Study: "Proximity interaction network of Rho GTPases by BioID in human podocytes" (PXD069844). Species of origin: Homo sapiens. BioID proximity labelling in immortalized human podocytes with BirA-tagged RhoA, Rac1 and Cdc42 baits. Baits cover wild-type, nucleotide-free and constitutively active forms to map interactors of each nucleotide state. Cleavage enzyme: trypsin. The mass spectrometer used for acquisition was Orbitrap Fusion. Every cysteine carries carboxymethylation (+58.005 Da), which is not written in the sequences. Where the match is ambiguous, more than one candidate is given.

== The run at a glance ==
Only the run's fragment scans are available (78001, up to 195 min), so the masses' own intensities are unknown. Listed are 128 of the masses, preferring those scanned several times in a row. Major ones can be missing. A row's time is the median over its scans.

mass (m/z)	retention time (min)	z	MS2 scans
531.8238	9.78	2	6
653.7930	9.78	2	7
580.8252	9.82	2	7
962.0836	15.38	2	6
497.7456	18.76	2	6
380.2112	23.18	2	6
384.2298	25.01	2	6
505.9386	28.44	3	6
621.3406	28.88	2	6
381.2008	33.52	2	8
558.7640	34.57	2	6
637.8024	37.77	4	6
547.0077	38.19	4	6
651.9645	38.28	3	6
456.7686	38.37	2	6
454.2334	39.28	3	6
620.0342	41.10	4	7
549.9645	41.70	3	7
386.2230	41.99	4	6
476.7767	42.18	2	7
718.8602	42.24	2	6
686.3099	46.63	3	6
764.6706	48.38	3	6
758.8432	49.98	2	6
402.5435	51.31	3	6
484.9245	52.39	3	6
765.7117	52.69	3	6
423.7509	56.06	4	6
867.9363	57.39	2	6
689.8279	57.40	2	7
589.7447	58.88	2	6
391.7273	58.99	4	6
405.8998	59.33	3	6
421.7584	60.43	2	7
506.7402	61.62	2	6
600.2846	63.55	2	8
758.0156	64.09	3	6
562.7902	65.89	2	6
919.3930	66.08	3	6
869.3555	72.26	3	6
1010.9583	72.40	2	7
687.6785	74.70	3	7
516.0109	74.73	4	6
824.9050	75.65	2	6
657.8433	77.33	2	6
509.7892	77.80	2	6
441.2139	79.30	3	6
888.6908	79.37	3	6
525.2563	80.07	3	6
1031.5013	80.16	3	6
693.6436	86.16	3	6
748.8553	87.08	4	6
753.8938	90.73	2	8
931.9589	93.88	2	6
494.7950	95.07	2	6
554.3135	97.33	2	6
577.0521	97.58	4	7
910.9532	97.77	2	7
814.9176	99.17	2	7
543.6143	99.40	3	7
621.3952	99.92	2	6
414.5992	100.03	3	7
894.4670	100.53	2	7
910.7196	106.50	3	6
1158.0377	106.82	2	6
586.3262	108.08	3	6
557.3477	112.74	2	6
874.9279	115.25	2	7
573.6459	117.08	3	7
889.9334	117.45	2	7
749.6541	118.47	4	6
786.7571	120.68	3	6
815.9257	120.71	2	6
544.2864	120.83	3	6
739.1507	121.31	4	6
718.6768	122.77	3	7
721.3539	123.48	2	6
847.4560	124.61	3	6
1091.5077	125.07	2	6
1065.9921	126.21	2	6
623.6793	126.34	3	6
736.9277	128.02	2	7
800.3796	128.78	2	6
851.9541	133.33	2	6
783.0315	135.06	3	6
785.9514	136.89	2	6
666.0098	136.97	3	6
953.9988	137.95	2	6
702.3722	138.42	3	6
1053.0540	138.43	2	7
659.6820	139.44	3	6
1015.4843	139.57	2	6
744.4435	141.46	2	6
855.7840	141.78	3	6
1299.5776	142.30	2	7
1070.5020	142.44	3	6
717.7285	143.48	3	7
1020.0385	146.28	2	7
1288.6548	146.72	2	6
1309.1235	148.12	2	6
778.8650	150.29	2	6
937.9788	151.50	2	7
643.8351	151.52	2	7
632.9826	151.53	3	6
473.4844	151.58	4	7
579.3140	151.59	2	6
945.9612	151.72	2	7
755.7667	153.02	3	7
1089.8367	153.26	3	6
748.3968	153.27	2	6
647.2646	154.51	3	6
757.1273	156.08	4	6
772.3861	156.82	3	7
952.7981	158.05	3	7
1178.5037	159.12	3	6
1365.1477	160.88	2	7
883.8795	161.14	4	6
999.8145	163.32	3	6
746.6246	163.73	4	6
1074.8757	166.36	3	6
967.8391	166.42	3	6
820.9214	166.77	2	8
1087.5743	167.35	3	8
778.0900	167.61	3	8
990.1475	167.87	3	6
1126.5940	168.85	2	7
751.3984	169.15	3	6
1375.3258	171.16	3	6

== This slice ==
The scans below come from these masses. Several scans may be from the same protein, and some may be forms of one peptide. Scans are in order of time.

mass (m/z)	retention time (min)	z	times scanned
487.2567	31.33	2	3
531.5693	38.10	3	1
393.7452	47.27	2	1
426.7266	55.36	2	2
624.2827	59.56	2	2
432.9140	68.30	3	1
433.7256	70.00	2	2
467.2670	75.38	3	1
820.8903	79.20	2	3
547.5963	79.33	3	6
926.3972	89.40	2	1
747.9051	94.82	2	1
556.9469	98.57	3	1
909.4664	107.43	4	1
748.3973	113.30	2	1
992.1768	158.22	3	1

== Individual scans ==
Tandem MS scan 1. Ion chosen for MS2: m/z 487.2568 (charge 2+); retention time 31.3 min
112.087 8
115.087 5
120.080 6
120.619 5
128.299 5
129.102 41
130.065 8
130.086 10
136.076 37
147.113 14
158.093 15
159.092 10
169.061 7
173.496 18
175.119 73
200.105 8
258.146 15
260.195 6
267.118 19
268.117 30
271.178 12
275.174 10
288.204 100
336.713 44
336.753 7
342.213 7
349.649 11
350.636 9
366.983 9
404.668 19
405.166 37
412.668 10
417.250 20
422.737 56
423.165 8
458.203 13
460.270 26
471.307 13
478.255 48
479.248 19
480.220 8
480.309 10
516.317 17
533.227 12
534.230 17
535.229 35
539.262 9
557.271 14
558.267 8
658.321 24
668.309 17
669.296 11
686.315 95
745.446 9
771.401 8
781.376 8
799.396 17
Candidates, best first:
- EGDRVEIR, 99%
From: Cell surface glycoprotein MUC18 (MCAM, P43121)
Assignments: y1 = 175.12, y2 = 288.20, y3 = 417.25, y4 = 516.32, y5^2+ = 336.71, y7^2+ = 422.74, b4 = 458.20, b5 = 557.27, b6 = 686.32, b7 = 799.40, y1-NH3 = 158.09, y2-NH3 = 271.18, b2-H2O = 169.06, b5-H2O = 539.26, b6-H2O = 668.31, a6 = 658.32, a7 = 771.40, precursor-H2O^2+ = 478.26, immonium R-NH3 = 112.09

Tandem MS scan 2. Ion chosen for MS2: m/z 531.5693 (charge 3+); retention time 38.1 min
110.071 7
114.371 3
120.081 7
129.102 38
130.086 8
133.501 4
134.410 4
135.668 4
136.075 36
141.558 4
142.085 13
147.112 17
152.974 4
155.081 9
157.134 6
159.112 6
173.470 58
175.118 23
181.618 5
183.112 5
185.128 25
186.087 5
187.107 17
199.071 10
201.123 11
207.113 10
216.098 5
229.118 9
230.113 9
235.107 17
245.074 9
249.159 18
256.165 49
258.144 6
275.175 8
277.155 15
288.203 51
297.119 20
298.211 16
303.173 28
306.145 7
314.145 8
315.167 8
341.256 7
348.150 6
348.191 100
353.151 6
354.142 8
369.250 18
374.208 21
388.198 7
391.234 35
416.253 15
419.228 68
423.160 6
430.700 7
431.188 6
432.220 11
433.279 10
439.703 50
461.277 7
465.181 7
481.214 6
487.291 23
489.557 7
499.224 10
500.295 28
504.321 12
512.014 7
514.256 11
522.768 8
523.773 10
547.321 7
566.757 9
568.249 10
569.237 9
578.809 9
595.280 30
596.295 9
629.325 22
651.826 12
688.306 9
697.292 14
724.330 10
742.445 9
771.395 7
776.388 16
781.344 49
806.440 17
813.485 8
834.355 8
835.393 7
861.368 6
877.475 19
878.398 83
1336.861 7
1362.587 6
Candidates, best first:
- QGQGQSEPGEYEQR, 99%
From: Cell surface glycoprotein MUC18 (MCAM, P43121)
Assignments: y1 = 175.12, y2 = 303.17, y3 = 432.22, y4 = 595.28, y5 = 724.33, y6 = 781.34, y7 = 878.40, y7^2+ = 439.70, b2 = 186.09, b3 = 314.15, b5 = 499.22, y7-NH3 = 861.37, y7-H2O^2+ = 430.70, y7-NH3^2+ = 431.19, b3-NH3 = 297.12, b4-H2O = 353.15, b4-NH3 = 354.14, b5-H2O = 481.21, b6-H2O = 568.25, b7-H2O = 697.29, immonium Y = 136.08

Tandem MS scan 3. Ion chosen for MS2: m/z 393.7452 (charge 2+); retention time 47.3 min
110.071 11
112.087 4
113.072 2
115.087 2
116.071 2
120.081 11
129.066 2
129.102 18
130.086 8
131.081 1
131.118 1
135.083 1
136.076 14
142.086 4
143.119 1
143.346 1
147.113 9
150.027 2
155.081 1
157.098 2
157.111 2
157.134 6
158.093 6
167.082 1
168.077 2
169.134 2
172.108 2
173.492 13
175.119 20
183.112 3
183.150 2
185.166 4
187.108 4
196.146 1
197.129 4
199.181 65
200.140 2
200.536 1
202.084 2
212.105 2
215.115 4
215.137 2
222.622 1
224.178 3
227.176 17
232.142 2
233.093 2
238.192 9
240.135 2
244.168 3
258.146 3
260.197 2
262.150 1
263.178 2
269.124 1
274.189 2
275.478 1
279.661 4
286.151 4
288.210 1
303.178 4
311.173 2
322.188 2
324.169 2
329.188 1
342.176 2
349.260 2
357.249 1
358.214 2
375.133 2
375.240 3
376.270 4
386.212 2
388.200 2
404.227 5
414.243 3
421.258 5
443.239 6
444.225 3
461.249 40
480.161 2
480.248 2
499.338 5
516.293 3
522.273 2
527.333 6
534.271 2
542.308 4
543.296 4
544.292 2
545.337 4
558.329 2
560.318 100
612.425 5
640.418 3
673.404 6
Candidates, best first:
- LIVGTAGR, 99%
From: Mitotic checkpoint protein BUB3 (BUB3, O43684)
Assignments: y1 = 175.12, y2 = 232.14, y3 = 303.18, y4 = 404.23, y5 = 461.25, y6 = 560.32, y7 = 673.40, b2 = 227.18, y1-H2O = 157.11, y1-NH3 = 158.09, y2-NH3 = 215.12, y3-NH3 = 286.15, y4-H2O = 386.21, y5-H2O = 443.24, y5-NH3 = 444.23, y6-H2O = 542.31, y6-NH3 = 543.30, a2 = 199.18, internal AG = 129.07, internal VG-CO = 129.10, internal VG = 157.10, internal VGT-H2O = 240.14, internal VGT = 258.15, immonium R-NH3 = 112.09

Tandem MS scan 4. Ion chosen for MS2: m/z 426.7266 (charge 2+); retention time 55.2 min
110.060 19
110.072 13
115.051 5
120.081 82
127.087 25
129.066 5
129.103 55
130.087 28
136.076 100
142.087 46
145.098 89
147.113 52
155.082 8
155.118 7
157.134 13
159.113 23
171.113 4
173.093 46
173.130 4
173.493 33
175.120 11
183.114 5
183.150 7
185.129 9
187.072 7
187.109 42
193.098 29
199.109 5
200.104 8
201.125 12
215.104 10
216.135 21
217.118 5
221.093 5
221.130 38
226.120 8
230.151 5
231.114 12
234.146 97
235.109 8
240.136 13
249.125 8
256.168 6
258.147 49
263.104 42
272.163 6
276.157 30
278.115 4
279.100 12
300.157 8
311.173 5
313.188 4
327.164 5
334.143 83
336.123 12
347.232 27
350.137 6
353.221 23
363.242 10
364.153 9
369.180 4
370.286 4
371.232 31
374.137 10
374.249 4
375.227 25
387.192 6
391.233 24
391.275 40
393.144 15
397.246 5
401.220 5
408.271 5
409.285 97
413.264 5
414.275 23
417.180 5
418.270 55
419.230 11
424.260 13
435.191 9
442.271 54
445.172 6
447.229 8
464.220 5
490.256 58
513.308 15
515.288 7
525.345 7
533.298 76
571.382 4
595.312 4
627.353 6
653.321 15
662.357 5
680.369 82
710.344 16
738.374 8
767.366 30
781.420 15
Candidates, best first:
- ATFDAISK, 99%
From: Small ribosomal subunit protein uS5 (RPS2, P15880)
Assignments: y1 = 147.11, y2 = 234.15, y3 = 347.23, y4 = 418.27, y5 = 533.30, y6 = 680.37, y7 = 781.42, b2 = 173.09, b4 = 435.19, y1-H2O = 129.10, y1-NH3 = 130.09, y2-H2O = 216.14, y2-NH3 = 217.12, y4-NH3^2+ = 201.13, y5-H2O = 515.29, y5-H2O^2+ = 258.15, y6-H2O = 662.36, b2-H2O = 155.08, b4-H2O = 417.18, a2 = 145.10, internal AIS = 272.16, internal DAI = 300.16, internal FDA = 334.14, internal TFD = 364.15, internal DAIS = 387.19, internal FDAI = 447.23, immonium F = 120.08

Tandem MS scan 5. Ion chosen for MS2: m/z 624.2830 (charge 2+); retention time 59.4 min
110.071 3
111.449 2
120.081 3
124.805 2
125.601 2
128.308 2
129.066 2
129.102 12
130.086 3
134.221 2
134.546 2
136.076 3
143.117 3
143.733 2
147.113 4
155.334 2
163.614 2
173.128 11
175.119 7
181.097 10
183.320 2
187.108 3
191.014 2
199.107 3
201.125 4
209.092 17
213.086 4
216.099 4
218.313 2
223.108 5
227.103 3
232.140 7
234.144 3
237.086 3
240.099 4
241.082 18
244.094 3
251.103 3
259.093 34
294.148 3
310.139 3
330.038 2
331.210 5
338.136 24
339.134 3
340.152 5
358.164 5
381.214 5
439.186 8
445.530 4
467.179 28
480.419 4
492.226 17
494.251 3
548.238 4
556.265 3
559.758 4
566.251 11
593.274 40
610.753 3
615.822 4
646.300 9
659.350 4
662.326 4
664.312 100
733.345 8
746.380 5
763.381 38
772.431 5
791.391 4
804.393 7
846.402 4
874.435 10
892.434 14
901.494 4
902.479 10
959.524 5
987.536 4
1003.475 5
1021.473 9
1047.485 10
Candidates, best first:
- EPEEVATCVGR, 99%
From: Cell surface glycoprotein MUC18 (MCAM, P43121)
Assignments: y1 = 175.12, y2 = 232.14, y3 = 331.21, y4 = 492.23, y5 = 593.27, y6 = 664.31, y7 = 763.38, y8 = 892.43, y9 = 1021.47, y10^2+ = 559.76, b2 = 227.10, y6-H2O = 646.30, y9-H2O = 1003.48, b2-H2O = 209.09, b3-H2O = 338.14, b4-H2O = 467.18, b5-H2O = 566.25, a2 = 199.11, internal EE-H2O = 241.08, internal EE = 259.09, internal EEV-H2O = 340.15, internal EEV = 358.16

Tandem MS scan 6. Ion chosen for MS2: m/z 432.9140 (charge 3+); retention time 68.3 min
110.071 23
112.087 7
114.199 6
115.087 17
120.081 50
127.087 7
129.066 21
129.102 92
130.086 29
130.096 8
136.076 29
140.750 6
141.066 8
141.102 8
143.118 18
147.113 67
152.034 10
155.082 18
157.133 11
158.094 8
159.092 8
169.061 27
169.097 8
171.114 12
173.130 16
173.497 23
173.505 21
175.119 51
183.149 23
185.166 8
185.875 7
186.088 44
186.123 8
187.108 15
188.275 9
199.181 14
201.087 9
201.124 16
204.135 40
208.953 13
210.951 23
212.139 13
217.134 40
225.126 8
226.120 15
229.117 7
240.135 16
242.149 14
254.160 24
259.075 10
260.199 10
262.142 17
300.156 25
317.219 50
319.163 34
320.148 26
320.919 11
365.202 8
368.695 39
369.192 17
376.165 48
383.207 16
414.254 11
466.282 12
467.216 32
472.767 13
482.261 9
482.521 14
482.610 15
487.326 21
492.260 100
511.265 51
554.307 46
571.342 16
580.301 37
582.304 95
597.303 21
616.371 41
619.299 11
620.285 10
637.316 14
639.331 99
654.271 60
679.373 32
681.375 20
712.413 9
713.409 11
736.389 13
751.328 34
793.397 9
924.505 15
Candidates, best first:
- RPEQAVEAVLGK, 99%
From: Lethal(2) giant larvae protein homolog 1 (LLGL1, Q15334)
Assignments: y1 = 147.11, y2 = 204.14, y3 = 317.22, y5 = 487.33, y6 = 616.37, b2 = 254.16, b3 = 383.21, b4 = 511.27, b5 = 582.30, b6 = 681.38, y1-H2O = 129.10, y1-NH3 = 130.09, y2-H2O = 186.12, y2-NH3 = 187.11, b3-H2O = 365.20, b7-NH3 = 793.40, a5 = 554.31, internal AVE = 300.16, immonium R-NH3 = 112.09

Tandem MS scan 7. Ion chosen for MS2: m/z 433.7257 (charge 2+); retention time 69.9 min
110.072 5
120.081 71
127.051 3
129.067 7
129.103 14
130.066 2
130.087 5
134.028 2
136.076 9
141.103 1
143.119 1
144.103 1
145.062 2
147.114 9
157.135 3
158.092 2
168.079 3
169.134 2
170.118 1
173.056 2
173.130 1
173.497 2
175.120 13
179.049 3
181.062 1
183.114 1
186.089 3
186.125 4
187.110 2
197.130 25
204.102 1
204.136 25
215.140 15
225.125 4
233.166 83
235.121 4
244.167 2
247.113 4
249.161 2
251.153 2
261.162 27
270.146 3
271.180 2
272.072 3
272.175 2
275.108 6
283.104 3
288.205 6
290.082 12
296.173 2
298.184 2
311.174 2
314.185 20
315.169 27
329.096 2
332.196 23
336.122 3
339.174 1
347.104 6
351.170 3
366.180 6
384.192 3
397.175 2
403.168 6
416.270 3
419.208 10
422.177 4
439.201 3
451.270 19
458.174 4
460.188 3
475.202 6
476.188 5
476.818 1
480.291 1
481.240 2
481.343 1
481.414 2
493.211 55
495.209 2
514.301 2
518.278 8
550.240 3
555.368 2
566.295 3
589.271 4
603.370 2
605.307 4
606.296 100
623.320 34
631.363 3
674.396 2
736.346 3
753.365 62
Candidates, best first:
- IFLCQGK, 99%
From: Cell surface glycoprotein MUC18 (MCAM, P43121)
Assignments: y1 = 147.11, y2 = 204.14, y3 = 332.20, y4 = 493.21, y5 = 606.30, y6 = 753.37, b2 = 261.16, y1-H2O = 129.10, y1-NH3 = 130.09, y2-H2O = 186.13, y2-NH3 = 187.11, y3-H2O = 314.19, y3-NH3 = 315.17, y4-H2O = 475.20, y4-NH3 = 476.19, y5-NH3 = 589.27, y6-NH3 = 736.35, a2 = 233.17, internal QG-CO = 158.09, internal QG = 186.09, internal LC-CO = 247.11, internal LC = 275.11, internal CQ = 290.08, internal CQG = 347.10, internal LCQ = 403.17, internal FLC = 422.18, internal LCQG = 460.19, internal FLCQ = 550.24, immonium F = 120.08

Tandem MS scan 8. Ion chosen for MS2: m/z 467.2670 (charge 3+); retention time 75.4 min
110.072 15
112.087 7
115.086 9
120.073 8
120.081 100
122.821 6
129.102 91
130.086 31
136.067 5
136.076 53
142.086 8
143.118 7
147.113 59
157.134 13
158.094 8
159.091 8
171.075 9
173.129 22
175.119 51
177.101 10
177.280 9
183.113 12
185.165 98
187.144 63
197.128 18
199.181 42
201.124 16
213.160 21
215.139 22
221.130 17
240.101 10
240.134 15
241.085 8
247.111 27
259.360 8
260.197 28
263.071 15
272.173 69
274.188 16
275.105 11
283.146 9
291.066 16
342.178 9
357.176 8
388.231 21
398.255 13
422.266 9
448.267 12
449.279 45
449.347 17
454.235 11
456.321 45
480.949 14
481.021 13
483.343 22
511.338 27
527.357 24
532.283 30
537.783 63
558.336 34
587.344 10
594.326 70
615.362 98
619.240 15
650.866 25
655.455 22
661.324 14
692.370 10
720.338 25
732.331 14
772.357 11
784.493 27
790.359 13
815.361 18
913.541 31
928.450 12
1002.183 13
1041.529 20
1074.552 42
Candidates, best first:
- VLICEEKAPVLK, 99%
From: WD repeat-containing protein 48 (WDR48, Q8TAF3)
Assignments: y1 = 147.11, y2 = 260.20, y4 = 456.32, y5 = 527.36, y6 = 655.46, y7 = 784.49, y8 = 913.54, y9 = 1074.55, y9^2+ = 537.78, y10^2+ = 594.33, y11^2+ = 650.87, b2 = 213.16, b9 = 1041.53, y1-H2O = 129.10, y1-NH3 = 130.09, y8-H2O^2+ = 448.27, a2 = 185.17

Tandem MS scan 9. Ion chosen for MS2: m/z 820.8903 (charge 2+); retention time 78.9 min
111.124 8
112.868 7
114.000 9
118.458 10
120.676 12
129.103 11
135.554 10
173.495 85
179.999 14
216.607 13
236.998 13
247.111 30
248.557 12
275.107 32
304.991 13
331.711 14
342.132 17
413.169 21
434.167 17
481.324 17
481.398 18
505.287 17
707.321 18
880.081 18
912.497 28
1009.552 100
Candidates, best first:
- CLADGNPPPHFSISK, 60%
- none of these, 40%
From: Cell surface glycoprotein MUC18 (MCAM, P43121), if the peptide is right
Assignments: y8 = 912.50, y9 = 1009.55, y9^2+ = 505.29, b2 = 275.11, y1-H2O = 129.10, a2 = 247.11

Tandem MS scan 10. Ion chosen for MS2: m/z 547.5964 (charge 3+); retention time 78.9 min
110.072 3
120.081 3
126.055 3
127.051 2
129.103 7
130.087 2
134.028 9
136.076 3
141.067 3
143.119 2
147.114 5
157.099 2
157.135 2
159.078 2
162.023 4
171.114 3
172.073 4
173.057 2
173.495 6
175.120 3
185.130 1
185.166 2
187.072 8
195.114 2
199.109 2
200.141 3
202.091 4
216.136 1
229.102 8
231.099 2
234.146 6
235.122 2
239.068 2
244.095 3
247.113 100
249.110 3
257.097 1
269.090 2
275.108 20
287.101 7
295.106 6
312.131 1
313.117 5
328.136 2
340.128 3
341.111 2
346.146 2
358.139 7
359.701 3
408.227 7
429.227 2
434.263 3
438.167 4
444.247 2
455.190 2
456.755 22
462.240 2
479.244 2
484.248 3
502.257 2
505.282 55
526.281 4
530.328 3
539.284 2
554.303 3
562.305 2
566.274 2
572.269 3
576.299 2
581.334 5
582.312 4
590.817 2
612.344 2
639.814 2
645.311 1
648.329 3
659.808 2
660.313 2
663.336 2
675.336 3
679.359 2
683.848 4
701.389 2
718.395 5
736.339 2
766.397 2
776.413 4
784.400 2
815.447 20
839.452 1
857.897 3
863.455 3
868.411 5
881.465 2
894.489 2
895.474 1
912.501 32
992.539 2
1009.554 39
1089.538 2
Candidates, best first:
- CLADGNPPPHFSISK, 99%
From: Cell surface glycoprotein MUC18 (MCAM, P43121)
Assignments: y1 = 147.11, y2 = 234.15, y4 = 434.26, y5 = 581.33, y6 = 718.40, y6^2+ = 359.70, y7 = 815.45, y7^2+ = 408.23, y8 = 912.50, y8^2+ = 456.76, y9 = 1009.55, y9^2+ = 505.28, y10^2+ = 562.31, y11^2+ = 590.82, y12^2+ = 648.33, y13^2+ = 683.85, b2 = 275.11, b3 = 346.15, y1-H2O = 129.10, y1-NH3 = 130.09, y2-H2O = 216.14, y8-H2O = 894.49, y8-NH3 = 895.47, y12-NH3^2+ = 639.81, y13-NH3^2+ = 675.34, b2-H2O = 257.10, b3-H2O = 328.14, a1 = 134.03, a2 = 247.11, internal LA-CO = 157.14, internal AD-CO = 159.08, internal GN = 172.07, internal DG = 173.06, internal LA = 185.13, internal AD = 187.07, internal PP = 195.11, internal PH = 235.12, internal ADG = 244.10, internal DGN = 287.10, internal ADGN = 358.14, internal PPPH = 429.23, internal PPHF = 479.24, internal PPHFS = 566.27, internal PPPHF = 576.30, internal PHFSI = 582.31, internal PPHFSI = 679.36, immonium H = 110.07, immonium F = 120.08

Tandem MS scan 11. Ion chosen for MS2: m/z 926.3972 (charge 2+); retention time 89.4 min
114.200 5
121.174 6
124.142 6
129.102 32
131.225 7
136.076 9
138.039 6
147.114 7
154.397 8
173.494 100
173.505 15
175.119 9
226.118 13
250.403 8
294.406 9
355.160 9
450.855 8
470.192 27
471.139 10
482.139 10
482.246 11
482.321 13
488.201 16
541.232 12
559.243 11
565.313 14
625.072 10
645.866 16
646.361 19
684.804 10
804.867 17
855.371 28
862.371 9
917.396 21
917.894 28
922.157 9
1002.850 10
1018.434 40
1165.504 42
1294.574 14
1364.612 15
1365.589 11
Candidates, best first:
- EDKDAQFYCELNYR, 99%
From: Cell surface glycoprotein MUC18 (MCAM, P43121)
Assignments: y1 = 175.12, y4 = 565.31, y6 = 855.37, y7 = 1018.43, y8 = 1165.50, y10 = 1364.61, b4 = 488.20, b5 = 559.24, b3-H2O = 355.16, b4-H2O = 470.19, b5-H2O = 541.23, precursor-H2O^2+ = 917.40, precursor-NH3^2+ = 917.89, immonium Y = 136.08

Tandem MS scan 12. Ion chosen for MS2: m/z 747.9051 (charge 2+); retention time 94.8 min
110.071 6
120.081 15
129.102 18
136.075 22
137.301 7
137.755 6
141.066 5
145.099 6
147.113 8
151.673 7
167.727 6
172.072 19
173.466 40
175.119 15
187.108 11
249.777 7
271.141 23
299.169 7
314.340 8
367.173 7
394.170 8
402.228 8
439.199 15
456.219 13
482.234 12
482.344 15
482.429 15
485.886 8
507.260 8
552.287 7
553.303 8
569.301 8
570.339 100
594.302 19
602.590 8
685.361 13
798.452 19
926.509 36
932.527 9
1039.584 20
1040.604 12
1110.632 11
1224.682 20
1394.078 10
Candidates, best first:
- NGVNALQLDPALNR, 99%
From: WD repeat-containing protein 48 (WDR48, Q8TAF3)
Assignments: y1 = 175.12, y5 = 570.34, y6 = 685.36, y7 = 798.45, y8 = 926.51, y9 = 1039.58, y10 = 1110.63, y11 = 1224.68, b2 = 172.07, b3 = 271.14, b5 = 456.22, b6 = 569.30, y5-NH3 = 553.30, b4-H2O = 367.17, b5-NH3 = 439.20, b6-NH3 = 552.29

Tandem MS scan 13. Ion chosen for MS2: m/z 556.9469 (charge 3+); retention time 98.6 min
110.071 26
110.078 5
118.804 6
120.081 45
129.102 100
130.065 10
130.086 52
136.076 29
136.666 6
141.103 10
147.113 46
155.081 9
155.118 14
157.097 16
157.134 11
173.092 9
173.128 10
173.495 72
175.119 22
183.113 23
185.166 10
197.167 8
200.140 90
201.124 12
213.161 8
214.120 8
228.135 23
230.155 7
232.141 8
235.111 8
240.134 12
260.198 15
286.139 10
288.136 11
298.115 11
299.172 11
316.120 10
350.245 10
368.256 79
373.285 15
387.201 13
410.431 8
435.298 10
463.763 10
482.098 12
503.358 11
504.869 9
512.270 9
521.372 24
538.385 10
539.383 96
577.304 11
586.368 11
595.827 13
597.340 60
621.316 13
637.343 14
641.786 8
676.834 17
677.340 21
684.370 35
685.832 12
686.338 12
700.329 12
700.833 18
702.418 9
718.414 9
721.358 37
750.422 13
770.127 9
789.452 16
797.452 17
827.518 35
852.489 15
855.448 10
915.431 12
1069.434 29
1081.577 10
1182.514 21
Candidates, best first:
- NLAEDEAHACAILIK, 99%
From: Lethal(2) giant larvae protein homolog 1 (LLGL1, Q15334)
Assignments: y1 = 147.11, y2 = 260.20, y3 = 373.29, y6 = 718.41, y7 = 789.45, y8^2+ = 463.76, y11^2+ = 621.32, y12^2+ = 685.83, y13^2+ = 721.36, b2 = 228.14, b3 = 299.17, y1-H2O = 129.10, y1-NH3 = 130.09, y12-H2O^2+ = 676.83, a2 = 200.14, immonium H = 110.07, y12-H2O^2+ 13C = 677.34, y12^2+ 13C = 686.34

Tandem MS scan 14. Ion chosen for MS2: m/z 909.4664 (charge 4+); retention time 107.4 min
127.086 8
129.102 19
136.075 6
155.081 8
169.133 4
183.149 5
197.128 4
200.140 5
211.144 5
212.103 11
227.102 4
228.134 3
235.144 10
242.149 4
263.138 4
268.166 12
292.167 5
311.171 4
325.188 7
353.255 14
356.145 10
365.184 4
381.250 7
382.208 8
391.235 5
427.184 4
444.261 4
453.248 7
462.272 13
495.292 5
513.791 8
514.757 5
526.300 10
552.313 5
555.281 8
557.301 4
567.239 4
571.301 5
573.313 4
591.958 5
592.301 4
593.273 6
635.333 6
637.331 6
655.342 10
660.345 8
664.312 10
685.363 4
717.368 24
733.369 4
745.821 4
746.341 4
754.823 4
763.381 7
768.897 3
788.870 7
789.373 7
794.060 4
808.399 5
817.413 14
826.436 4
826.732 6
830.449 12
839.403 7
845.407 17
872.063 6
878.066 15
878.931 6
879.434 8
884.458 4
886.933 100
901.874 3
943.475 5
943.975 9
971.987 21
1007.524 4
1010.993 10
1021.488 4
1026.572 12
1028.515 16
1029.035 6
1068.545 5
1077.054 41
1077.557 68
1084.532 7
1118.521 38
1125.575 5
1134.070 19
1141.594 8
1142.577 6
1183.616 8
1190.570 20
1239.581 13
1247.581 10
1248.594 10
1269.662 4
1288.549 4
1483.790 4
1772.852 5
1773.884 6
Against scan 5, this peptide measures about 2387.29 Da heavier. Shared peaks include scan 5's y5, y6 and y7.
Candidates, best first:
- VYKAPEEPNIQVNPLGIPVNSKEPEEVATCVGR, 99%
From: Cell surface glycoprotein MUC18 (MCAM, P43121)
Assignments: y5 = 593.27, y6 = 664.31, y7 = 763.38, y10 = 1118.52, y14^2+ = 788.87, y16 = 1772.85, y16^2+ = 886.93, y17^2+ = 943.48, y18^2+ = 971.99, y20^2+ = 1077.05, y21^2+ = 1134.07, y22^2+ = 1183.62, b2 = 263.14, b3 = 391.24, b4 = 462.27, b7 = 817.41, b9 = 1028.52, b9^2+ = 514.76, b10 = 1141.59, b10^2+ = 571.30, b11 = 1269.66, b11^2+ = 635.33, y20-NH3^2+ = 1068.55, y21-NH3^2+ = 1125.58, b4-H2O = 444.26, b13-NH3^2+ = 733.37, a2 = 235.14, internal PV-CO = 169.13, internal PL-CO = 183.15, internal PV = 197.13, internal KA = 200.14, internal PL = 211.14, internal PN = 212.10, internal PE = 227.10, internal NI = 228.13, internal IQ = 242.15, internal PLG = 268.17, internal YK = 292.17, internal VNP = 311.17, internal PNI = 325.19, internal PEE = 356.15, internal PLGI = 381.25, internal NPLG = 382.21, internal APEE = 427.18, internal PNIQ = 453.25, internal PVNSK = 526.30, internal PNIQV = 552.31, internal PVNSKE = 655.34, immonium Y = 136.08, y14^2+ 13C = 789.37, y17^2+ 13C = 943.98, y20^2+ 13C = 1077.56

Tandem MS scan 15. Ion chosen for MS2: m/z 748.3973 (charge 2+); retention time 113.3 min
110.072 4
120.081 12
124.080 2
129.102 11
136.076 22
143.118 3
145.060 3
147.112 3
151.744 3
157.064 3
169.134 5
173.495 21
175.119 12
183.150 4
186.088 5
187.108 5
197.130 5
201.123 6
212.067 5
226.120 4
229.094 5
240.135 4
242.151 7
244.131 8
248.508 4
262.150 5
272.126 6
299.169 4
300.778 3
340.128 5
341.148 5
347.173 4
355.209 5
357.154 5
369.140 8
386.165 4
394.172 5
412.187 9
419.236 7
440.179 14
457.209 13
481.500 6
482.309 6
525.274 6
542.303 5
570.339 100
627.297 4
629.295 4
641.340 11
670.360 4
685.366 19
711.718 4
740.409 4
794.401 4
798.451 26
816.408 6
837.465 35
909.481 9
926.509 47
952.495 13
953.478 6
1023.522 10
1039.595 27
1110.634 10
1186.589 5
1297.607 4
Compared with scan 12, this peptide measures about 0.98 Da heavier. Shared peaks include that scan's y1, y5, y6, y7, y8, y9 and y10. Moved by the same mass: scan 12's b3 to 272.13, b5 to 457.21.
Candidates, best first:
- N(+0.98)GVNALQLDPALNR, 95%
From: WD repeat-containing protein 48 (WDR48, Q8TAF3)
Assignments: y1 = 175.12, y5 = 570.34, y6 = 685.37, y7 = 798.45, y8 = 926.51, y9 = 1039.60, y10 = 1110.63, b3 = 272.13, b4 = 386.17, b5 = 457.21, b10 = 1023.52, y8-NH3 = 909.48, b4-NH3 = 369.14, b5-NH3 = 440.18, b8-NH3 = 794.40, a2 = 145.06, a3 = 244.13, internal NA = 186.09, internal LQ = 242.15

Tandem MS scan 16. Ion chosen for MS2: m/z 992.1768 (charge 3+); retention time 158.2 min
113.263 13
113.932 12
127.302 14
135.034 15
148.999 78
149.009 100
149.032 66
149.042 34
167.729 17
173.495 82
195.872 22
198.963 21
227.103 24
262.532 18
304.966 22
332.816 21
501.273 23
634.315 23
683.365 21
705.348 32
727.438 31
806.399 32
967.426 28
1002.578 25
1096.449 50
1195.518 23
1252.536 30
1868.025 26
Candidates, best first:
- VLSTLNVLVTPELLETGVECTASN(+0.98)DLGK, 80%
- none of these, 20%
From: Cell surface glycoprotein MUC18 (MCAM, P43121), if the peptide is right
Assignments: y6 = 634.32, y7 = 705.35, y8 = 806.40, y10 = 1096.45, y11 = 1195.52, y12 = 1252.54, b7 = 727.44, internal PELLET = 683.37

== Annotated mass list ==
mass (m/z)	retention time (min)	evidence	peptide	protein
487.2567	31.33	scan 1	EGDRVEIR	MCAM
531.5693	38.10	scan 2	QGQGQSEPGEYEQR	MCAM
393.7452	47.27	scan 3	LIVGTAGR	BUB3
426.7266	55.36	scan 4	ATFDAISK	RPS2
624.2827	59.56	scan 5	EPEEVATCVGR	MCAM
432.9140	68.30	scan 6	RPEQAVEAVLGK	LLGL1
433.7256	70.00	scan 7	IFLCQGK	MCAM
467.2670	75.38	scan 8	VLICEEKAPVLK	WDR48
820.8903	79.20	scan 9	CLADGNPPPHFSISK (uncertain)	MCAM, if the peptide is right
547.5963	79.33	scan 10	CLADGNPPPHFSISK	MCAM
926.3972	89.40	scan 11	EDKDAQFYCELNYR	MCAM
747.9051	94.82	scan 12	NGVNALQLDPALNR	WDR48
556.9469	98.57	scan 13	NLAEDEAHACAILIK	LLGL1
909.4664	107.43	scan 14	VYKAPEEPNIQVNPLGIPVNSKEPEEVATCVGR	MCAM
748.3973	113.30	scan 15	N(+0.98)GVNALQLDPALNR	WDR48
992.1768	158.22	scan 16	VLSTLNVLVTPELLETGVECTASN(+0.98)DLGK (uncertain)	MCAM, if the peptide is right

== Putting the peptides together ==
- Scans 1, 2, 5, 7, 10, 11 and 14: 7 peptides of Cell surface glycoprotein MUC18 (MCAM, P43121). These scans cover residues 78-91, 113-119, 132-164, 215-228 and 264-286 of its 646 residues. Scans 9 and 16 may belong here too.
- Scans 6 and 13: 2 peptides of Lethal(2) giant larvae protein homolog 1 (LLGL1, Q15334). These scans cover residues 769-780 and 1050-1064 of its 1064 residues.
- Scans 8, 12 and 15: 2 peptides of WD repeat-containing protein 48 (WDR48, Q8TAF3). These scans cover residues 31-44 and 288-299 of its 677 residues.